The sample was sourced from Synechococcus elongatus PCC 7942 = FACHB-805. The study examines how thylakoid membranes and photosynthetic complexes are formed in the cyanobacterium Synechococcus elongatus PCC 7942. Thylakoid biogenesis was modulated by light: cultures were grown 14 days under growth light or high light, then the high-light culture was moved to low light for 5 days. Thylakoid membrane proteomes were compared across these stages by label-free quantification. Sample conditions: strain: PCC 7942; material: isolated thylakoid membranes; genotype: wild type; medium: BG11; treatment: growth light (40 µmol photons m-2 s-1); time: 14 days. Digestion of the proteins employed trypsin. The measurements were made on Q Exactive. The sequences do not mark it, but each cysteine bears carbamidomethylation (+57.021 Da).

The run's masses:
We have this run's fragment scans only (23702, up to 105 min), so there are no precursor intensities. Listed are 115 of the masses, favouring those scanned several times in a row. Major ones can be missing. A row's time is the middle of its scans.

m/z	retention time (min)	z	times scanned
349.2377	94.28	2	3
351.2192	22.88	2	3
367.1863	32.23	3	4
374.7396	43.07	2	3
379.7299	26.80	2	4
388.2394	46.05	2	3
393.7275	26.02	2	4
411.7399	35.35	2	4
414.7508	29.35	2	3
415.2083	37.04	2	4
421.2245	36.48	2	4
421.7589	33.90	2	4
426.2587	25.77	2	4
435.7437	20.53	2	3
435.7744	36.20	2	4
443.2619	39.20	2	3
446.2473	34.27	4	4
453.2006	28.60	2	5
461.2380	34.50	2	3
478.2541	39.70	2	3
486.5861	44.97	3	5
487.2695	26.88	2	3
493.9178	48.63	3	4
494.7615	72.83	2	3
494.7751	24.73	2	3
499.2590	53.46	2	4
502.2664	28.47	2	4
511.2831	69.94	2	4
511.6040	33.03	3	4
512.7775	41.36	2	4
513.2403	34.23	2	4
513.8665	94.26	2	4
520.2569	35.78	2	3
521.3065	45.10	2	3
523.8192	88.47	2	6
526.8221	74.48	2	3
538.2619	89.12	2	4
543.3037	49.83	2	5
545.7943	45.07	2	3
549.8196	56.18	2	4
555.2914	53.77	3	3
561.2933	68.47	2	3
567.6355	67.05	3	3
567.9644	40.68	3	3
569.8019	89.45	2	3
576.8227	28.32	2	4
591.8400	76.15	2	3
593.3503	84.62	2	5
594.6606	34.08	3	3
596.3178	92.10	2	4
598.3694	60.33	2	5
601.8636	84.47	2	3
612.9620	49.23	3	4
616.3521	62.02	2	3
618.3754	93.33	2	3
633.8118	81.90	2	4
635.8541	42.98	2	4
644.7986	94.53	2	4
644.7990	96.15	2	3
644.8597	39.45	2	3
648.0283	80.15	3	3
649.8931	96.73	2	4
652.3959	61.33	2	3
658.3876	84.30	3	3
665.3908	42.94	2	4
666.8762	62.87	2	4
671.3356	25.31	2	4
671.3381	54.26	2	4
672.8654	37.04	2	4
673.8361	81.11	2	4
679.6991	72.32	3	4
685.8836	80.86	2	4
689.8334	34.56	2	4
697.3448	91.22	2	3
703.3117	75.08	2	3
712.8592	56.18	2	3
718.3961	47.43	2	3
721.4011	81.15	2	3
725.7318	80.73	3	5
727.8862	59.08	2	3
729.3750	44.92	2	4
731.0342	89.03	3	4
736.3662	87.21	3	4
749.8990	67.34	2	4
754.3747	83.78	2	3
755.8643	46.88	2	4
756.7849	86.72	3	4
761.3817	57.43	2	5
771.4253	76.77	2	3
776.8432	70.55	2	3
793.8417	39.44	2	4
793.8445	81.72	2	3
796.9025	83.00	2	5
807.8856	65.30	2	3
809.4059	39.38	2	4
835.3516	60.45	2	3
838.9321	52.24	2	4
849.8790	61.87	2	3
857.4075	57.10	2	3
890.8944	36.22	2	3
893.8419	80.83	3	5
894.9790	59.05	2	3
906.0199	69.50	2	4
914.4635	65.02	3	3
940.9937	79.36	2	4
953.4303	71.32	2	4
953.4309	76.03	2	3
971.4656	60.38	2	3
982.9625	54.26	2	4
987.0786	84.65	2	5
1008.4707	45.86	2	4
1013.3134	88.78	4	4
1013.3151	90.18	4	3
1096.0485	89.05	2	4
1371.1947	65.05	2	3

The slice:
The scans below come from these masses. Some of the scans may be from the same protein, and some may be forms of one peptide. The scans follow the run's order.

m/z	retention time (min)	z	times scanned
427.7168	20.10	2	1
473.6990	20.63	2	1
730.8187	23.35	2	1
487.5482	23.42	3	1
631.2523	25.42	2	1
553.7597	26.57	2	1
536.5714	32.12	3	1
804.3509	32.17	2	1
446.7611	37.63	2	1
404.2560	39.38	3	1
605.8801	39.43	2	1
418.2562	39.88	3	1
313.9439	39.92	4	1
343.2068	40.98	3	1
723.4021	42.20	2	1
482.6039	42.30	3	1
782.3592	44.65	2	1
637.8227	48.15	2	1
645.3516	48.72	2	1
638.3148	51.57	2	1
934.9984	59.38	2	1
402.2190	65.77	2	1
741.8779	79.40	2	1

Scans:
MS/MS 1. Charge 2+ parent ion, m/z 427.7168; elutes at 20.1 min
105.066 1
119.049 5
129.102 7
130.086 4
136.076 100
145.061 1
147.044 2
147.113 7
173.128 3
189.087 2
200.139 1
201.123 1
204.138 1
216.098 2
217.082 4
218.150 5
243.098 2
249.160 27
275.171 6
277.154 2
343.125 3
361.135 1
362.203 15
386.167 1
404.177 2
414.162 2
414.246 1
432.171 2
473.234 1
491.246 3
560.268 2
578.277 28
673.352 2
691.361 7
Proposed sequence: YLSESGAK
Assignment confidence: almost certain, 99%
Next best: none found
Fragment annotation: y1-H2O 129.102 | y1-NH3 130.086 | imm. Y 136.076 | SG internal 145.061 | y1 147.113 | SE-CO internal 189.087 | y2-H2O 200.139 | y2-NH3 201.123 | SGA internal 216.098 | SE internal 217.082 | y2 218.150 | a2 249.160 | y3 275.171 | b2 277.154 | SESG internal 361.135 | y4 362.203 | y5-H2O 473.234 | y5 491.246 | y6-H2O 560.268 | y6 578.277 | y7-H2O 673.352 | y7 691.361

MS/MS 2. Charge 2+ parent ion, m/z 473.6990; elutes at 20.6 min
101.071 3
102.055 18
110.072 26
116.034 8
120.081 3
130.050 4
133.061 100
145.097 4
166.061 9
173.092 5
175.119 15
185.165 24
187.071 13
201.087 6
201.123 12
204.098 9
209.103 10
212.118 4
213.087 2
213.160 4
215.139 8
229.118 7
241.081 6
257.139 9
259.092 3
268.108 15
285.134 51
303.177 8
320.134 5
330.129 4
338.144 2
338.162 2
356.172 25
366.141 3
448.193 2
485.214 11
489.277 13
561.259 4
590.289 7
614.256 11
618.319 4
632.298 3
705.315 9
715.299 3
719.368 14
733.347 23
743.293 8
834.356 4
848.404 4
Proposed sequence: FHAEEEAN
Assignment confidence: almost certain, 99%
Next best: none found
Fragment annotation: imm. E 102.055 | imm. H 110.072 | y1-NH3 116.034 | imm. F 120.081 | y1 133.061 | AE-CO internal 173.092 | y2-NH3 187.071 | AE internal 201.087 | y2 204.098 | HA internal 209.103 | EE-H2O internal 241.081 | a2 257.139 | EE internal 259.092 | b2 285.134 | HAE-H2O internal 320.134 | AEE internal 330.129 | HAE internal 338.144 | b3-H2O 338.162 | b3 356.172 | b4 485.214 | b5 614.256 | a6 715.299 | b6 743.293

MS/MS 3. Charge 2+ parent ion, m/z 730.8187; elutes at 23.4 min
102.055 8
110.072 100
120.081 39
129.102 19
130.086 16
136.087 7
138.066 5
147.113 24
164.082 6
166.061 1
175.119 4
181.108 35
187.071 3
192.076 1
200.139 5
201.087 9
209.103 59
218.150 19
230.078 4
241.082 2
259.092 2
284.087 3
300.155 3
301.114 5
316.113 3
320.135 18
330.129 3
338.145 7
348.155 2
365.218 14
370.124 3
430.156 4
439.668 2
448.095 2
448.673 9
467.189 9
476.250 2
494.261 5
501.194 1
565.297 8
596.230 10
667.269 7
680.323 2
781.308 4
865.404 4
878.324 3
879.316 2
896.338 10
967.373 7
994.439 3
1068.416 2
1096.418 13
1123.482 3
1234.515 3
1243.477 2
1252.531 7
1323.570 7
Proposed sequence: HAEEEANDAEFAK
Assignment confidence: almost certain, 99%
Next best: none found
Fragment annotation: imm. E 102.055 | imm. H 110.072 | imm. F 120.081 | y1-H2O 129.102 | y1-NH3 130.086 | y1 147.113 | a2 181.108 | DA internal 187.071 | y2-H2O 200.139 | AE internal 201.087 | b2 209.103 | y2 218.150 | ND internal 230.078 | EE-H2O internal 241.082 | EE internal 259.092 | AND internal 301.114 | DAE internal 316.113 | b3-H2O 320.135 | AEE internal 330.129 | b3 338.145 | AEF internal 348.155 | y3 365.218 | EAND internal 430.156 | b8-H2O 2+ 439.668 | b8 2+ 448.673 | b4 467.189 | y4-H2O 476.250 | y4 494.261 | y5 565.297 | b5 596.230 | b6 667.269 | y6 680.323 | b7 781.308 | y8 865.404 | b8-H2O 878.324 | b8-NH3 879.316 | b8 896.338 | b9 967.373 | y9 994.439 | a10 1068.416 | b10 1096.418 | y10 1123.482 | y11-H2O 1234.515 | b11 1243.477 | y11 1252.531 | y12 1323.570

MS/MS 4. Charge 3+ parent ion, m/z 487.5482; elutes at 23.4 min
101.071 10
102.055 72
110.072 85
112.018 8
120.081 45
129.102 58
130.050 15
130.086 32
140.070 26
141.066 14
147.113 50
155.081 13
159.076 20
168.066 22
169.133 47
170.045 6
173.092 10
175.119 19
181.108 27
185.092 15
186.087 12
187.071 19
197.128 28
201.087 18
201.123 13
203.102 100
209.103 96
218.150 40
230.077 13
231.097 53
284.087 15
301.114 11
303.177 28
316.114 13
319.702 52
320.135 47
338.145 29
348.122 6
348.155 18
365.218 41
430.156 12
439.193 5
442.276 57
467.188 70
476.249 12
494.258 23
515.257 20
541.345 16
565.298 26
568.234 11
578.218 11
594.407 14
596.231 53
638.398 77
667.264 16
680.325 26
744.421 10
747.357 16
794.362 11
Same neutral mass as scan 3, at another charge and at about the same time. Recurring here: that scan's b5, b6, y1, y2, y3, y4, y5 and y6.
Proposed sequence: HAEEEANDAEFAK
Assignment confidence: almost certain, 99%
Next best: none found
Fragment annotation: imm. E 102.055 | imm. H 110.072 | imm. F 120.081 | y1-H2O 129.102 | y1-NH3 130.086 | y1 147.113 | DA-CO internal 159.076 | AE-CO internal 173.092 | a2 181.108 | AN internal 186.087 | DA internal 187.071 | AE internal 201.087 | y2-NH3 201.123 | b2 209.103 | y2 218.150 | ND internal 230.077 | AND internal 301.114 | DAE internal 316.114 | b3-H2O 320.135 | b3 338.145 | AEF internal 348.155 | y3 365.218 | EAND internal 430.156 | a4 439.193 | b4 467.188 | y4-H2O 476.249 | y4 494.258 | y5 565.298 | a5 568.234 | b5-H2O 578.218 | b5 596.231 | b6 667.264 | y6 680.325 | y7 794.362

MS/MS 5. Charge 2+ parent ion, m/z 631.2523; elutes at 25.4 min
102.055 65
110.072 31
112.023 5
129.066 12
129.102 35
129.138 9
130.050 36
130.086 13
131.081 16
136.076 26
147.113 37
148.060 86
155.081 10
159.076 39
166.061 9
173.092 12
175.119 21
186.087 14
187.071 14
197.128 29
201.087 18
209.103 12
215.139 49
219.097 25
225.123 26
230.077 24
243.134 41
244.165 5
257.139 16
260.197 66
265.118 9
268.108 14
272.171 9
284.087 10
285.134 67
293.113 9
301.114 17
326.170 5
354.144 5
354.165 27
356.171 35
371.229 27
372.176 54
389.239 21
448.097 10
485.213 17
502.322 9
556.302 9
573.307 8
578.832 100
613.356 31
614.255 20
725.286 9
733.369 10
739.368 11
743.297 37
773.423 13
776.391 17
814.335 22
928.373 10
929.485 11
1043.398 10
Relative to scan 2, the neutral mass is about 315.11 Da heavier. The peaks in common include that scan's b2, b3, b4, b5 and b6.
Proposed sequence: FHAEEEANDAE
Assignment confidence: almost certain, 99%
Next best: none found
Fragment annotation: imm. E 102.055 | imm. H 110.072 | y1-H2O 130.050 | y1 148.060 | y2-H2O 201.087 | y2 219.097 | a2 257.139 | b2 285.134 | AND internal 301.114 | b3 356.171 | b4 485.213 | b5 614.255 | b6-H2O 725.286 | b6 743.297 | b7 814.335 | b8 928.373 | b9 1043.398

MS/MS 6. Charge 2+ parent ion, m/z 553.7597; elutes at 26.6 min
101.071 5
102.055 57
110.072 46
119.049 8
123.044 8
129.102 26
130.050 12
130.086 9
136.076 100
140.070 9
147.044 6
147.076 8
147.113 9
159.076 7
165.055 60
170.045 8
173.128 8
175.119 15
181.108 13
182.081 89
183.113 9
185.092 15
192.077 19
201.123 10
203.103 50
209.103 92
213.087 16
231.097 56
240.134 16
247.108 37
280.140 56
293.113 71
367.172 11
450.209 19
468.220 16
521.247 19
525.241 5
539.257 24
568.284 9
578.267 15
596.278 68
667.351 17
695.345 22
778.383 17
Proposed sequence: AHASTAGVTEY
Assignment confidence: almost certain, 99%
Next best: none found
Fragment annotation: imm. E 102.055 | imm. H 110.072 | imm. Y 136.076 | AS internal 159.076 | VT-CO internal 173.128 | a2 181.108 | y1 182.081 | VT-H2O internal 183.113 | VT internal 201.123 | TE-CO internal 203.103 | b2 209.103 | TE-H2O internal 213.087 | TE internal 231.097 | b3 280.140 | y2-H2O 293.113 | b4 367.172 | b5-H2O 450.209 | b5 468.220 | b6-H2O 521.247 | b6 539.257 | a7 568.284 | b7-H2O 578.267 | b7 596.278 | a8 667.351 | b8 695.345 | b9-H2O 778.383

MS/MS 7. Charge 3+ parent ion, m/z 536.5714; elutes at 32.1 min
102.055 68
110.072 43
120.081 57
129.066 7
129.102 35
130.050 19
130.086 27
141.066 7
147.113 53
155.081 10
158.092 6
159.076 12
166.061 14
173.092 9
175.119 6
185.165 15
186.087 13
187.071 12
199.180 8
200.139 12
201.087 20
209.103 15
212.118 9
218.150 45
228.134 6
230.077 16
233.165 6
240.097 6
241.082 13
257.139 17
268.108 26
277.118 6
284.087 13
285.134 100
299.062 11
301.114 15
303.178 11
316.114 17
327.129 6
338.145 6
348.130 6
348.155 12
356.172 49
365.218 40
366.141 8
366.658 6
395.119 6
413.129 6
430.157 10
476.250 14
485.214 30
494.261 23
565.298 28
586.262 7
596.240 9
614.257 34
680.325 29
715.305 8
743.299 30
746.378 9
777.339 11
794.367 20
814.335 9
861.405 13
Compared with scan 3, the neutral mass is about 147.07 Da heavier. Shared peaks include that scan's y1, y2, y3, y4, y5 and y6. Moved by the same mass: that scan's b2 to 356.172 (b3 here), b3 to 485.214 (b4 here), b4 to 614.257 (b5 here), b5 to 743.299 (b6 here), b6 to 814.335 (b7 here).
Proposed sequence: FHAEEEANDAEFAK
Assignment confidence: almost certain, 99%
Next best: none found
Fragment annotation: imm. E 102.055 | imm. H 110.072 | imm. F 120.081 | y1-H2O 129.102 | y1-NH3 130.086 | y1 147.113 | AN-CO internal 158.092 | DA-CO internal 159.076 | AE-CO internal 173.092 | AN internal 186.087 | DA internal 187.071 | y2-H2O 200.139 | AE internal 201.087 | HA internal 209.103 | y2 218.150 | ND internal 230.077 | a2 257.139 | EF internal 277.118 | b2 285.134 | AND internal 301.114 | DAE internal 316.114 | HAE internal 338.145 | AEF internal 348.155 | b3 356.172 | y3 365.218 | EAND internal 430.157 | y4-H2O 476.250 | b4 485.214 | y4 494.261 | y5 565.298 | a5 586.262 | b5 614.257 | y6 680.325 | a6 715.305 | b6 743.299 | y7-NH3 777.339 | y7 794.367 | b7 814.335

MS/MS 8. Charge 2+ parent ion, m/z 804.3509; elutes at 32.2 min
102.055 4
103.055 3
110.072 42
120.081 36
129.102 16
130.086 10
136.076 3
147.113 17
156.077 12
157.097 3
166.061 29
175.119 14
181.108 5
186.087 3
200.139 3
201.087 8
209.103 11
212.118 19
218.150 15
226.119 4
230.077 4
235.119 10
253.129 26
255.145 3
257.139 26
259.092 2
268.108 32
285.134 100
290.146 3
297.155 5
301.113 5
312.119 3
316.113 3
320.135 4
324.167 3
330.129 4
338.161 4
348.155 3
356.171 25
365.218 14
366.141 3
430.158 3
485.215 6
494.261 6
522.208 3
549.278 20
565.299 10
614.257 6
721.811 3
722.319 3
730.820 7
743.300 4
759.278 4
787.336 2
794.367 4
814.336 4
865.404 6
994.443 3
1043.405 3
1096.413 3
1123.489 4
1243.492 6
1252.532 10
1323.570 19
Same neutral mass as scan 7, in a different charge state and at about the same time. Shared peaks include that scan's b6, b7, y1, y2, y3, y4, y5 and y7.
Proposed sequence: FHAEEEANDAEFAK
Assignment confidence: almost certain, 99%
Next best: none found
Fragment annotation: imm. E 102.055 | imm. H 110.072 | imm. F 120.081 | y1-H2O 129.102 | y1-NH3 130.086 | y1 147.113 | HA-CO internal 181.108 | AN internal 186.087 | y2-H2O 200.139 | AE internal 201.087 | HA internal 209.103 | y2 218.150 | ND internal 230.077 | a2 257.139 | EE internal 259.092 | b2 285.134 | AND internal 301.113 | AEE-H2O internal 312.119 | DAE internal 316.113 | AEE internal 330.129 | b3-H2O 338.161 | AEF internal 348.155 | b3 356.171 | y3 365.218 | EAND internal 430.158 | b4 485.215 | y4 494.261 | b9 2+ 522.208 | y5 565.299 | b5 614.257 | y13-H2O 2+ 721.811 | y13-H2O 2+ M+1 722.319 | y13 2+ 730.820 | b6 743.300 | y7 794.367 | b7 814.336 | y8 865.404 | y9 994.443 | b9 1043.405 | y10 1123.489 | b11 1243.492 | y11 1252.532 | y12 1323.570

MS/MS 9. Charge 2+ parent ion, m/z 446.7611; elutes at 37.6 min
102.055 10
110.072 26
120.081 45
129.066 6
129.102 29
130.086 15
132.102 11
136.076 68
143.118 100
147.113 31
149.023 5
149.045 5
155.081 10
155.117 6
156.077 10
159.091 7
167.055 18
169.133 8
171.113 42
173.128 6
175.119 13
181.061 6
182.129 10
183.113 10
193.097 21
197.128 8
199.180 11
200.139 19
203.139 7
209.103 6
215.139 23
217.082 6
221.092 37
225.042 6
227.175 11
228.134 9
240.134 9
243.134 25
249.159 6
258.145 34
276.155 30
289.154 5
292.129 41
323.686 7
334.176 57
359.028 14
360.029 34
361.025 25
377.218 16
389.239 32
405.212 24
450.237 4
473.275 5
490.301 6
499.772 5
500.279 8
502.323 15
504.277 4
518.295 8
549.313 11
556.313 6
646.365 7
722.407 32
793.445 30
Proposed sequence: VAGYLLEK
Assignment confidence: almost certain, 99%
Next best: none found
Fragment annotation: imm. E 102.055 | y1-H2O 129.102 | y1-NH3 130.086 | imm. Y 136.076 | a2 143.118 | y1 147.113 | b2 171.113 | a3 200.139 | b3 228.134 | y2-H2O 258.145 | y2 276.155 | AGY internal 292.129 | GYL internal 334.176 | y3 389.239 | AGYL internal 405.212 | y4 502.323 | b5 504.277 | y6 722.407 | y7 793.445

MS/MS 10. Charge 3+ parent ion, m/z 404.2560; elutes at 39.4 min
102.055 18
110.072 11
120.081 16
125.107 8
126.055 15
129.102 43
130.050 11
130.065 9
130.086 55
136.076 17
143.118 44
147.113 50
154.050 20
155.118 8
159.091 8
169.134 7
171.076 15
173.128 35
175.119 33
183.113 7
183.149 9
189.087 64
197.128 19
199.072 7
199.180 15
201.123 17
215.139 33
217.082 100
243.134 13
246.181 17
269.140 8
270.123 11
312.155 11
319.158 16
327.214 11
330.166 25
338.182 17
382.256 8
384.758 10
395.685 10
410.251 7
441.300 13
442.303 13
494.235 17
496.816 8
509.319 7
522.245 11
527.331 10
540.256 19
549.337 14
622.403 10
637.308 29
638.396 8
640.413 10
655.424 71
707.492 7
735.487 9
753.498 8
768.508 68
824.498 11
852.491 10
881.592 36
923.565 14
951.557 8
Proposed sequence: LSELLGRPVVK
Assignment confidence: almost certain, 99%
Next best: none found
Fragment annotation: imm. E 102.055 | y1-H2O 129.102 | y1-NH3 130.086 | y1 147.113 | y3 2+ 173.128 | b2-H2O 183.113 | b2 201.123 | y2 246.181 | b3-H2O 312.155 | LGR internal 327.214 | b3 330.166 | y7 2+ 384.758 | GRPV internal 410.251 | y8 2+ 441.300 | y4 442.303 | y9-H2O 2+ 496.816 | y10 2+ 549.337 | y6-NH3 638.396 | y6 655.424 | y7 768.508 | y8 881.592

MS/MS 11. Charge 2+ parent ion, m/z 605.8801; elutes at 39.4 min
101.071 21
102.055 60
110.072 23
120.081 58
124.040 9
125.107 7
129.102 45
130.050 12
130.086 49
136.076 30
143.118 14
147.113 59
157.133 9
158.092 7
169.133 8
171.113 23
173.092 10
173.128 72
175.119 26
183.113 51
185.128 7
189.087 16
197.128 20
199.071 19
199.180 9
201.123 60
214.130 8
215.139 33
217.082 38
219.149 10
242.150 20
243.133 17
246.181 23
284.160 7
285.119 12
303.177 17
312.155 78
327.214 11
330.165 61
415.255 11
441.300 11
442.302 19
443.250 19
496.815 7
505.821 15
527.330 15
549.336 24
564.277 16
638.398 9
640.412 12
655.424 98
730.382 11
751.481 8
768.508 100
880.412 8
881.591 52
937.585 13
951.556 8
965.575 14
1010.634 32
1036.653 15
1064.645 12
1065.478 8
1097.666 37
The same neutral mass as scan 10, in a different charge state and at about the same time. The peaks in common include that scan's y1, y2, y4, y6, y7, y8, y8 2+ and y10 2+.
Proposed sequence: LSELLGRPVVK
Assignment confidence: almost certain, 99%
Next best: none found
Fragment annotation: imm. E 102.055 | y1-H2O 129.102 | y1-NH3 130.086 | LG-CO internal 143.118 | y1 147.113 | PV-CO internal 169.133 | LG internal 171.113 | a2 173.128 | b2-H2O 183.113 | SE-CO internal 189.087 | PV internal 197.128 | SE-H2O internal 199.071 | b2 201.123 | GR internal 214.130 | EL-CO internal 215.139 | SE internal 217.082 | EL internal 243.133 | y2 246.181 | b3-H2O 312.155 | LGR internal 327.214 | b3 330.165 | a4 415.255 | y8 2+ 441.300 | y4 442.302 | b4 443.250 | y9-H2O 2+ 496.815 | y9 2+ 505.821 | y10 2+ 549.336 | y6-NH3 638.398 | y6 655.424 | y7-NH3 751.481 | y7 768.508 | y8 881.591 | a9 937.585 | b9 965.575 | y9 1010.634 | a10 1036.653 | b10 1064.645 | y10 1097.666

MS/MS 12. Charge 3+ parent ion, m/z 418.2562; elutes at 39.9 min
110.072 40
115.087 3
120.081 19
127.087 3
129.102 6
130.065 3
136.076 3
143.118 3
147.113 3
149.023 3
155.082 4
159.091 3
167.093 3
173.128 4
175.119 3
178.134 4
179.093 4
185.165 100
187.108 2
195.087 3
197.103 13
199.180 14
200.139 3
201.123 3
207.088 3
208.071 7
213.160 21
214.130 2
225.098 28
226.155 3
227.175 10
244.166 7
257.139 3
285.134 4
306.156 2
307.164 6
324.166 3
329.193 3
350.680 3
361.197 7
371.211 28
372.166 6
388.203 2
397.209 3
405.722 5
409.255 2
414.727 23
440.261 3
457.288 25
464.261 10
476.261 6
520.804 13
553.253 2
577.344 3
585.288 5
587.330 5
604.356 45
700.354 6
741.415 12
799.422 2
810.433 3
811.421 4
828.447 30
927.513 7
Proposed sequence: VILVSHFGRPK
Assignment confidence: almost certain, 99%
Next best: none found
Fragment annotation: imm. H 110.072 | imm. F 120.081 | y1-H2O 129.102 | y1 147.113 | a2 185.165 | VS internal 187.108 | SH-CO internal 197.103 | IL-CO internal 199.180 | SH-H2O internal 207.088 | b2 213.160 | GR internal 214.130 | SH internal 225.098 | y2-H2O 226.155 | IL internal 227.175 | y2 244.166 | HF-CO internal 257.139 | HF internal 285.134 | VSH-H2O internal 306.156 | VSH internal 324.166 | FGR internal 361.197 | y6 2+ 371.211 | SHF internal 372.166 | y7-H2O 2+ 405.722 | y7 2+ 414.727 | y4-NH3 440.261 | y4 457.288 | y8 2+ 464.261 | y9 2+ 520.804 | y10 2+ 577.344 | y5-NH3 587.330 | y5 604.356 | y6 741.415 | y7-H2O 810.433 | y7-NH3 811.421 | y7 828.447 | y8 927.513

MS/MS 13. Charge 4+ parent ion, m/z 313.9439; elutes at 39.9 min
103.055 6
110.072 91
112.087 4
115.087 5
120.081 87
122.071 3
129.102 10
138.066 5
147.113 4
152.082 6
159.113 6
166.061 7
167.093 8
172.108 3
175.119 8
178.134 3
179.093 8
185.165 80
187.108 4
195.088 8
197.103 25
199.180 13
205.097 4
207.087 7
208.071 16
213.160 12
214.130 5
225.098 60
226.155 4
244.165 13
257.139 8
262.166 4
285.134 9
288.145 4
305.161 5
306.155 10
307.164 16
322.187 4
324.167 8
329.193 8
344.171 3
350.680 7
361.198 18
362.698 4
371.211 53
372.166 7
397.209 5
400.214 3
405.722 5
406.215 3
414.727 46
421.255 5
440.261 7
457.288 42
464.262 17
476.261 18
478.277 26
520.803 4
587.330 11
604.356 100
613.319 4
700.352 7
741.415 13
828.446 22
Same neutral mass as scan 12, in a different charge state and at about the same time. Recurring here: that scan's y4, y5, y6, y6 2+, y7, y7 2+, y8 2+ and y9 2+.
Proposed sequence: VILVSHFGRPK
Assignment confidence: almost certain, 99%
Next best: none found
Fragment annotation: imm. H 110.072 | imm. R-NH3 112.087 | imm. F 120.081 | y1-H2O 129.102 | y1 147.113 | VS-CO internal 159.113 | a2 185.165 | VS internal 187.108 | SH-CO internal 197.103 | FG internal 205.097 | SH-H2O internal 207.087 | b2 213.160 | GR internal 214.130 | SH internal 225.098 | y2-H2O 226.155 | y2 244.165 | HF-CO internal 257.139 | HF internal 285.134 | VSH-H2O internal 306.155 | VSH internal 324.167 | FGR internal 361.198 | y6-NH3 2+ 362.698 | y6 2+ 371.211 | SHF internal 372.166 | y7-H2O 2+ 405.722 | y7-NH3 2+ 406.215 | y7 2+ 414.727 | y4-NH3 440.261 | y4 457.288 | y8 2+ 464.262 | y9 2+ 520.803 | y5-NH3 587.330 | y5 604.356 | y6 741.415 | y7 828.446

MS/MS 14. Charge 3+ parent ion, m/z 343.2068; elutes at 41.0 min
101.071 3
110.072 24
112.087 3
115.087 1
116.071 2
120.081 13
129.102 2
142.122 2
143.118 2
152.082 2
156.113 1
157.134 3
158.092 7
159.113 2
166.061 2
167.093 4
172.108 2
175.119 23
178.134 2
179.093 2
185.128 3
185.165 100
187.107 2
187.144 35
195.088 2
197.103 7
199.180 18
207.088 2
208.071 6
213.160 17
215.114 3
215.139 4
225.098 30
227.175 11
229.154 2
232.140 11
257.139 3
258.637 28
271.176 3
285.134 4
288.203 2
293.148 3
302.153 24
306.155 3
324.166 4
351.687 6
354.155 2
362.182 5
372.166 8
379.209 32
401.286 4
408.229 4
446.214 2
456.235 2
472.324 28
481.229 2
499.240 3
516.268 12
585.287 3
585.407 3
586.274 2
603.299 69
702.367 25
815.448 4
Compared with scan 13, this peptide measures about 225.15 Da lighter. Shared peaks include that scan's b2. Moved by the same mass, divided by the ion's charge: scan 13's y4 to 232.140 (y2 here), y5 to 379.209 (y3 here), y6 to 516.268 (y4 here), y6 2+ to 258.637 (y4 2+ here), y7 to 603.299 (y5 here).
Proposed sequence: VILVSHFGR
Assignment confidence: almost certain, 99%
Next best: none found
Fragment annotation: imm. H 110.072 | imm. R-NH3 112.087 | imm. F 120.081 | y1-NH3 158.092 | VS-CO internal 159.113 | y1 175.119 | a2 185.165 | VS internal 187.107 | SH-CO internal 197.103 | IL-CO internal 199.180 | SH-H2O internal 207.088 | b2 213.160 | y2-NH3 215.114 | SH internal 225.098 | IL internal 227.175 | y2 232.140 | HF-CO internal 257.139 | y4 2+ 258.637 | HF internal 285.134 | y5-H2O 2+ 293.148 | y5 2+ 302.153 | VSH-H2O internal 306.155 | VSH internal 324.166 | y6 2+ 351.687 | SHF-H2O internal 354.155 | y3-NH3 362.182 | SHF internal 372.166 | y3 379.209 | y7 2+ 408.229 | y4-NH3 499.240 | y4 516.268 | y5-H2O 585.287 | y5-NH3 586.274 | y5 603.299 | y6 702.367 | y7 815.448

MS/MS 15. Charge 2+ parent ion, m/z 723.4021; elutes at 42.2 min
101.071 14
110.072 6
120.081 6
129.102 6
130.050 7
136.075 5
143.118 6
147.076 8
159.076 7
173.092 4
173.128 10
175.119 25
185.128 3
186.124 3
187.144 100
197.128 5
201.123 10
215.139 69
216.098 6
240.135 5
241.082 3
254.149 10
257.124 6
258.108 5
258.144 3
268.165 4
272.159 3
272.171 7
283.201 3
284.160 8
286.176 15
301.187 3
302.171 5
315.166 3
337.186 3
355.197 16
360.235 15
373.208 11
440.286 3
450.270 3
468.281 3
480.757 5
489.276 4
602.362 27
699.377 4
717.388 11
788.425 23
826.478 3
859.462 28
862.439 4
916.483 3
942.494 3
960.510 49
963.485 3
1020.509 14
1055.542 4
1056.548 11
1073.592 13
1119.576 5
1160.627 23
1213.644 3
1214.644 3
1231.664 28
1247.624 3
Proposed sequence: TLASLTAADLEGKR
Assignment confidence: almost certain, 99%
Next best: none found
Fragment annotation: AS internal 159.076 | TA internal 173.092 | y1 175.119 | LA internal 185.128 | GK internal 186.124 | a2 187.144 | b2-H2O 197.128 | b2 215.139 | LAS-H2O internal 254.149 | AAD internal 258.108 | b3-H2O 268.165 | LAS internal 272.159 | SLT-H2O internal 284.160 | b3 286.176 | SLT internal 302.171 | EGK internal 315.166 | b4-H2O 355.197 | y3 360.235 | b4 373.208 | b5-H2O 468.281 | y9 2+ 480.757 | y4 489.276 | y5 602.362 | y6-H2O 699.377 | y6 717.388 | y7 788.425 | y8 859.462 | y9-H2O 942.494 | y9 960.510 | y10 1073.592 | y11 1160.627 | y12-H2O 1213.644 | y12-NH3 1214.644 | y12 1231.664
Apparently also in the isolation window: ISGAVGTYANIEPR, charge 2, m/z 724.38; its peaks: b2 201.123 | b3 258.144 | y2 272.171 | y7 862.439 | y8 963.485 | y9 1020.509 | y10 1119.576

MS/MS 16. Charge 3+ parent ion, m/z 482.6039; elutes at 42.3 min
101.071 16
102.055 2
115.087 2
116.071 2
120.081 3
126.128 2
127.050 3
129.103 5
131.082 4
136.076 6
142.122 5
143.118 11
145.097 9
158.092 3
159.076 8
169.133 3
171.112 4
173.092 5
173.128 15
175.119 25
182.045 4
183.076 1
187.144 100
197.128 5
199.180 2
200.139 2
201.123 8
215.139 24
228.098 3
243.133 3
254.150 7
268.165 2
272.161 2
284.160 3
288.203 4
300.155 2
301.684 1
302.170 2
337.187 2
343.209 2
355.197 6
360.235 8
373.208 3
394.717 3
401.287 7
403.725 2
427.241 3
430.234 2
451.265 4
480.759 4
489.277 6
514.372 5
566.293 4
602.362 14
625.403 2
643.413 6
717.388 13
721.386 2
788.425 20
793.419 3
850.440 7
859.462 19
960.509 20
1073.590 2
The same neutral mass as scan 15, at another charge and at about the same time. The peaks in common include scan 15's y4, y5, y6, y7, y8, y9, y9 2+ and y10.
Proposed sequence: TLASLTAADLEGKR
Assignment confidence: almost certain, 99%
Next best: none found
Fragment annotation: imm. E 102.055 | AS-CO internal 131.082 | TA-CO internal 145.097 | y1-NH3 158.092 | AS internal 159.076 | TA internal 173.092 | SL-CO internal 173.128 | y1 175.119 | a2 187.144 | b2-H2O 197.128 | SL internal 201.123 | b2 215.139 | LE internal 243.133 | LAS-H2O internal 254.150 | b3-H2O 268.165 | LAS internal 272.161 | SLT-H2O internal 284.160 | ADL internal 300.155 | y5 2+ 301.684 | SLT internal 302.170 | y3-NH3 343.209 | b4-H2O 355.197 | y3 360.235 | b4 373.208 | y7 2+ 394.717 | y8 2+ 430.234 | y9 2+ 480.759 | y4 489.277 | y5 602.362 | y6 717.388 | y7 788.425 | y8 859.462 | y9 960.509 | y10 1073.590

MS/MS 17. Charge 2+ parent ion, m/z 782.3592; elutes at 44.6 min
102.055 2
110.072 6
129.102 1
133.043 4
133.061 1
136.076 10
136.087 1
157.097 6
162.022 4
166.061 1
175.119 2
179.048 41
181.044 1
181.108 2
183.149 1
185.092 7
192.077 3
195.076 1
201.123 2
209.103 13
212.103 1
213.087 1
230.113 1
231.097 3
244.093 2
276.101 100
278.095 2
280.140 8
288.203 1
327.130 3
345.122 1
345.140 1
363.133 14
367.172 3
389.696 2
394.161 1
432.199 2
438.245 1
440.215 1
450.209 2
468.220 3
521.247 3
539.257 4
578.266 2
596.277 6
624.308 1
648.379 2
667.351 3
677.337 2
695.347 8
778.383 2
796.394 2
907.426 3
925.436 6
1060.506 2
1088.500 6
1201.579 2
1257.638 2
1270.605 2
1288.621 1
Compared with scan 6, this peptide measures about 457.20 Da heavier. Recurring here: that scan's b2, b3, b4, b5, b6, b7 and b8.
Proposed sequence: AHASTAGVTEYLSPC
Assignment confidence: almost certain, 99%
Next best: none found
Fragment annotation: imm. E 102.055 | imm. H 110.072 | GV-CO internal 129.102 | imm. C(cam) 133.043 | imm. Y 136.076 | GV internal 157.097 | y1 179.048 | a2 181.108 | SP internal 185.092 | VT internal 201.123 | b2 209.103 | TAG-H2O internal 212.103 | TE-H2O internal 213.087 | TAG internal 230.113 | TE internal 231.097 | y2 276.101 | b3 280.140 | y3-H2O 345.122 | y3 363.133 | b4 367.172 | b9-H2O 2+ 389.696 | TEY internal 394.161 | b5-H2O 450.209 | b5 468.220 | b6-H2O 521.247 | b6 539.257 | b7-H2O 578.266 | b7 596.277 | a8 667.351 | b8-H2O 677.337 | b8 695.347 | b9-H2O 778.383 | b9 796.394 | b10-H2O 907.426 | b10 925.436 | a11 1060.506 | b11 1088.500 | b12 1201.579 | b13-H2O 1270.605 | b13 1288.621

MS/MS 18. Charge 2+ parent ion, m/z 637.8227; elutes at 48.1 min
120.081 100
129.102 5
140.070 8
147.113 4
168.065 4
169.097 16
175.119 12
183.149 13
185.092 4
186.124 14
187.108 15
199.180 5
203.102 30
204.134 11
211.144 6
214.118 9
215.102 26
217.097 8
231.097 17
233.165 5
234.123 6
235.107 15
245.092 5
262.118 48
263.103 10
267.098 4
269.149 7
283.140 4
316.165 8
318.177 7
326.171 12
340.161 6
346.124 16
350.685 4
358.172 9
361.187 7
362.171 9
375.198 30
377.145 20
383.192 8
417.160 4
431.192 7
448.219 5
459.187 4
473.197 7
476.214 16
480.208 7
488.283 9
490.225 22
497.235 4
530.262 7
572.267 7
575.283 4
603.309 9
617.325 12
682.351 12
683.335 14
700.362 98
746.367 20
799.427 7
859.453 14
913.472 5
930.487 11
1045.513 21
Proposed sequence: VDFNVPLDGNGK
Assignment confidence: almost certain, 99%
Next best: none found
Fragment annotation: imm. F 120.081 | y1-H2O 129.102 | y1 147.113 | PL-CO internal 183.149 | y2-H2O 186.124 | a2 187.108 | y2 204.134 | PL internal 211.144 | NV internal 214.118 | b2 215.102 | FN-CO internal 234.123 | DF-CO internal 235.107 | FN internal 262.118 | DF internal 263.103 | y3 318.177 | PLD internal 326.171 | y7 2+ 350.685 | y4-NH3 358.172 | FNV internal 361.187 | b3 362.171 | y4 375.198 | DFN internal 377.145 | PLDG internal 383.192 | a4 448.219 | b4-NH3 459.187 | y5-NH3 473.197 | b4 476.214 | y5 490.225 | PLDGN internal 497.235 | b5 575.283 | y6 603.309 | y7-H2O 682.351 | y7-NH3 683.335 | y7 700.362 | y8 799.427 | y9 913.472

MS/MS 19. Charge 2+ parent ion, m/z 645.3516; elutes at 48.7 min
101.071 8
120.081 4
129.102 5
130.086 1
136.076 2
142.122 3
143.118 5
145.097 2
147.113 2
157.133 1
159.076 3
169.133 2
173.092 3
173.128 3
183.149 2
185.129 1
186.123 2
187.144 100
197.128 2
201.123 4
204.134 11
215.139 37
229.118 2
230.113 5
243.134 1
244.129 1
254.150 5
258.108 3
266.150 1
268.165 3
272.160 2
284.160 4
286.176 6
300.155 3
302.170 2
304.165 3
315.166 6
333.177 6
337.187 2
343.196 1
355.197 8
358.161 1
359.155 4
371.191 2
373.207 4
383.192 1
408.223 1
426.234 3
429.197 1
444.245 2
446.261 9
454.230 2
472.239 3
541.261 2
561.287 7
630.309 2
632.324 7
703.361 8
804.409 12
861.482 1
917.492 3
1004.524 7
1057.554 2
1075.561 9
Against scan 15, this peptide measures about 156.10 Da lighter. Shared peaks include scan 15's b2, b3 and b4. Moved by the same mass: scan 15's y3 to 204.134 (y2 here), y4 to 333.177 (y3 here), y5 to 446.261 (y4 here), y6 to 561.287 (y5 here), y7 to 632.324 (y6 here).
Proposed sequence: TLASLTAADLEGK
Assignment confidence: almost certain, 99%
Next best: none found
Fragment annotation: y1-H2O 129.102 | y1-NH3 130.086 | TA-CO internal 145.097 | y1 147.113 | LA-CO internal 157.133 | AS internal 159.076 | TA internal 173.092 | SL-CO internal 173.128 | LA internal 185.129 | y2-H2O 186.123 | a2 187.144 | b2-H2O 197.128 | SL internal 201.123 | y2 204.134 | b2 215.139 | DL internal 229.118 | LE internal 243.134 | TAA internal 244.129 | LAS-H2O internal 254.150 | AAD internal 258.108 | b3-H2O 268.165 | LAS internal 272.160 | SLT-H2O internal 284.160 | b3 286.176 | ADL internal 300.155 | SLT internal 302.170 | y3-H2O 315.166 | y3 333.177 | b4-H2O 355.197 | DLE internal 358.161 | TAAD internal 359.155 | AADL internal 371.191 | b4 373.207 | ADLE internal 429.197 | y4 446.261 | y5 561.287 | y6 632.324 | y7 703.361 | y8 804.409 | y9 917.492 | y10 1004.524 | y11-H2O 1057.554 | y11 1075.561

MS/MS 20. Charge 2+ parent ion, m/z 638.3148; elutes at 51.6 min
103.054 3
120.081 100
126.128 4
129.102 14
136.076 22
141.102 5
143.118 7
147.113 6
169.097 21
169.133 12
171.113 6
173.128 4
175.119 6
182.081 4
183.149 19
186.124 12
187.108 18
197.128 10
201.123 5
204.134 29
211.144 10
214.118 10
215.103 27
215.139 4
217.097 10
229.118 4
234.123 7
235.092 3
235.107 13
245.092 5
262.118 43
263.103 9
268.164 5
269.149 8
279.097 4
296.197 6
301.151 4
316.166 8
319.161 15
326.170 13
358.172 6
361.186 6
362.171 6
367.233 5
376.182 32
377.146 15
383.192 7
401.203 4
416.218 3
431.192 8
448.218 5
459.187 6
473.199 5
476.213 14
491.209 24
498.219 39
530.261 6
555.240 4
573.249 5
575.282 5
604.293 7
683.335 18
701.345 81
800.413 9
Compared with scan 18, the neutral mass is about 0.98 Da heavier. Recurring here: that scan's b2, b3, b4, b5, y1 and y2. Moved by the same mass: that scan's y3 to 319.161, y4 to 376.182, y5 to 491.209, y6 to 604.293, y7 to 701.345.
Proposed sequence: VDFNVPLDGN(deam)GK
Assignment confidence: almost certain, 99%
Next best: none found
Fragment annotation: imm. F 120.081 | y1-H2O 129.102 | y1 147.113 | VP-CO internal 169.133 | PL-CO internal 183.149 | y2-H2O 186.124 | a2 187.108 | VP internal 197.128 | LD-CO internal 201.123 | y2 204.134 | PL internal 211.144 | NV internal 214.118 | b2 215.103 | LD internal 229.118 | FN-CO internal 234.123 | DF-CO internal 235.107 | FN internal 262.118 | DF internal 263.103 | y3-H2O 301.151 | y3 319.161 | PLD internal 326.170 | y4-H2O 358.172 | FNV internal 361.186 | b3 362.171 | y4 376.182 | DFN internal 377.146 | PLDG internal 383.192 | a4 448.218 | b4-NH3 459.187 | y5-H2O 473.199 | b4 476.213 | y5 491.209 | PLDGN(deam) internal 498.219 | PLDGN(deam)G internal 555.240 | b5 575.282 | y6 604.293 | y7-H2O 683.335 | y7 701.345 | y8 800.413

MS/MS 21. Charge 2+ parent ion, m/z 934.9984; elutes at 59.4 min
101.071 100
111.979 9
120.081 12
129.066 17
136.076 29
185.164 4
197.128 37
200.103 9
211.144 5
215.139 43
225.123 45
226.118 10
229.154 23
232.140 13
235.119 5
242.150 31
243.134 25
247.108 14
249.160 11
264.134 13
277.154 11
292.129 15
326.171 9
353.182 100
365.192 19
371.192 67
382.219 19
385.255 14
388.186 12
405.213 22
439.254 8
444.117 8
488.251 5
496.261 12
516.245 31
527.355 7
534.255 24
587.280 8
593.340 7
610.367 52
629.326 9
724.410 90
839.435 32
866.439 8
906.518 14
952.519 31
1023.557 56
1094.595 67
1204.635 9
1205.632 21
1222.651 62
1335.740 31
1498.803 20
Proposed sequence: ELQYLQAAIDNPQRPL
Assignment confidence: almost certain, 99%
Next best: none found
Fragment annotation: imm. Q 101.071 | imm. Y 136.076 | QA internal 200.103 | y2-H2O 211.144 | a2 215.139 | b2-H2O 225.123 | PQ internal 226.118 | y2 229.154 | LQ internal 242.150 | b2 243.134 | YL-CO internal 249.160 | QY-CO internal 264.134 | YL internal 277.154 | QY internal 292.129 | b3-H2O 353.182 | b3 371.192 | PQR internal 382.219 | y3 385.255 | LQY internal 405.213 | NPQR internal 496.261 | b4-H2O 516.245 | b4 534.255 | y5-NH3 593.340 | y5 610.367 | b5-H2O 629.326 | y6 724.410 | y7 839.435 | y8 952.519 | y9 1023.557 | y10 1094.595 | y11-H2O 1204.635 | y11-NH3 1205.632 | y11 1222.651 | y12 1335.740 | y13 1498.803

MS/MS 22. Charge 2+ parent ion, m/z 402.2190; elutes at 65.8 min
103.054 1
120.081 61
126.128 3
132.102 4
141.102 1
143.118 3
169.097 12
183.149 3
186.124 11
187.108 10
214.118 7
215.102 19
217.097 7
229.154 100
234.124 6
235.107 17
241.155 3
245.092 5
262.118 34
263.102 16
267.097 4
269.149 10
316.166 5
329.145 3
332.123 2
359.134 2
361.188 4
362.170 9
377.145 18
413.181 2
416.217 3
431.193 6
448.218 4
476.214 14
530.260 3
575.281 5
Against scan 18, this peptide measures about 471.21 Da lighter. Shared peaks include that scan's b2, b3, b4 and b5. Shifted by that mass: that scan's y6 to 132.102 (y1 here), y7 to 229.154 (y2 here).
Proposed sequence: VDFNVPL
Assignment confidence: highly likely, 95%
Next best: none found
Fragment annotation: imm. F 120.081 | y1 132.102 | NV-CO internal 186.124 | a2 187.108 | NV internal 214.118 | b2 215.102 | y2 229.154 | FN-CO internal 234.124 | DF-CO internal 235.107 | FN internal 262.118 | DF internal 263.102 | FNV internal 361.188 | b3 362.170 | DFN internal 377.145 | a4 448.218 | b4 476.214 | b5 575.281

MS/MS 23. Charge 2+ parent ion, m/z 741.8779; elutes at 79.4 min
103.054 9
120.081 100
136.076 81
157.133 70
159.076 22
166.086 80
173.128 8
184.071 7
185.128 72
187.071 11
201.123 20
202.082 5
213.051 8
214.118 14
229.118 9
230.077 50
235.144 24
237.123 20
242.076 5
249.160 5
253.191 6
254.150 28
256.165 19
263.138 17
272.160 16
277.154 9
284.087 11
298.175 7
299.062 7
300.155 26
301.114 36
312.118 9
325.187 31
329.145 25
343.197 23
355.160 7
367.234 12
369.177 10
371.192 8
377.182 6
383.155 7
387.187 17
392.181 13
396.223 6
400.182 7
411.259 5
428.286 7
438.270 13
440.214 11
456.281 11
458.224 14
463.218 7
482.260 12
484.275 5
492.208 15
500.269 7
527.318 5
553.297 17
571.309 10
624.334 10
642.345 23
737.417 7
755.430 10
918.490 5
Proposed sequence: ALASLADIYVNDAF
Assignment confidence: almost certain, 99%
Next best: none found
Fragment annotation: imm. F 120.081 | imm. Y 136.076 | a2 157.133 | AS internal 159.076 | y1 166.086 | SL-CO internal 173.128 | b2 185.128 | AD internal 187.071 | SL internal 201.123 | ND-CO internal 202.082 | VN internal 214.118 | DI internal 229.118 | ND internal 230.077 | YV-CO internal 235.144 | y2 237.123 | IY-CO internal 249.160 | LAS-H2O internal 254.150 | b3 256.165 | YV internal 263.138 | LAS internal 272.160 | IY internal 277.154 | LAD internal 300.155 | NDA internal 301.114 | b4-H2O 325.187 | VND internal 329.145 | b4 343.197 | YVN internal 377.182 | SLAD internal 387.187 | DIY internal 392.181 | VNDA internal 400.182 | a5 428.286 | b5-H2O 438.270 | b5 456.281 | ADIY internal 463.218 | YVND internal 492.208 | b6 527.318 | b7-H2O 624.334 | b7 642.345 | b8-H2O 737.417 | b8 755.430 | b9 918.490

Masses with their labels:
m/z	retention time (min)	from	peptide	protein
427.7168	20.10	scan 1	YLSESGAK	pgk
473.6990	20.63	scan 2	FHAEEEAN	pgk
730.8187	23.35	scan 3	HAEEEANDAEFAK	pgk
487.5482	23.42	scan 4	HAEEEANDAEFAK	pgk
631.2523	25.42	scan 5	FHAEEEANDAE	pgk
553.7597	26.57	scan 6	AHASTAGVTEY	pgk
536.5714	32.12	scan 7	FHAEEEANDAEFAK	pgk
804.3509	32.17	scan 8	FHAEEEANDAEFAK	pgk
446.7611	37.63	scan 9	VAGYLLEK	pgk
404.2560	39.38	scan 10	LSELLGRPVVK	pgk
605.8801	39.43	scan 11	LSELLGRPVVK	pgk
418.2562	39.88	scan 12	VILVSHFGRPK	pgk
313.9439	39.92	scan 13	VILVSHFGRPK	pgk
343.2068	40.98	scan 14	VILVSHFGR	pgk
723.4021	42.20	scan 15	TLASLTAADLEGKR	pgk
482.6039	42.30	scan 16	TLASLTAADLEGKR	pgk
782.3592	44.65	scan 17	AHASTAGVTEYLSPC	pgk
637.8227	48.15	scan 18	VDFNVPLDGNGK	pgk
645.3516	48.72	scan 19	TLASLTAADLEGK	pgk
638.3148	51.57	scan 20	VDFNVPLDGN(deam)GK	pgk
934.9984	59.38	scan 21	ELQYLQAAIDNPQRPL	pgk
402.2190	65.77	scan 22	VDFNVPL	pgk
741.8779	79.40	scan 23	ALASLADIYVNDAF	pgk

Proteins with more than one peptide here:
- Scans 1, 2, 3, 4, 5, 6, 7, 8, 9, 10, 11, 12, 13, 14, 15, 16, 17, 18, 19, 20, 21, 22 and 23: 17 peptides of Phosphoglycerate kinase (pgk, Q31P73). These scans cover residues 5-18, 23-34, 50-68, 84-94, 123-150 and 156-194 of its 402 residues.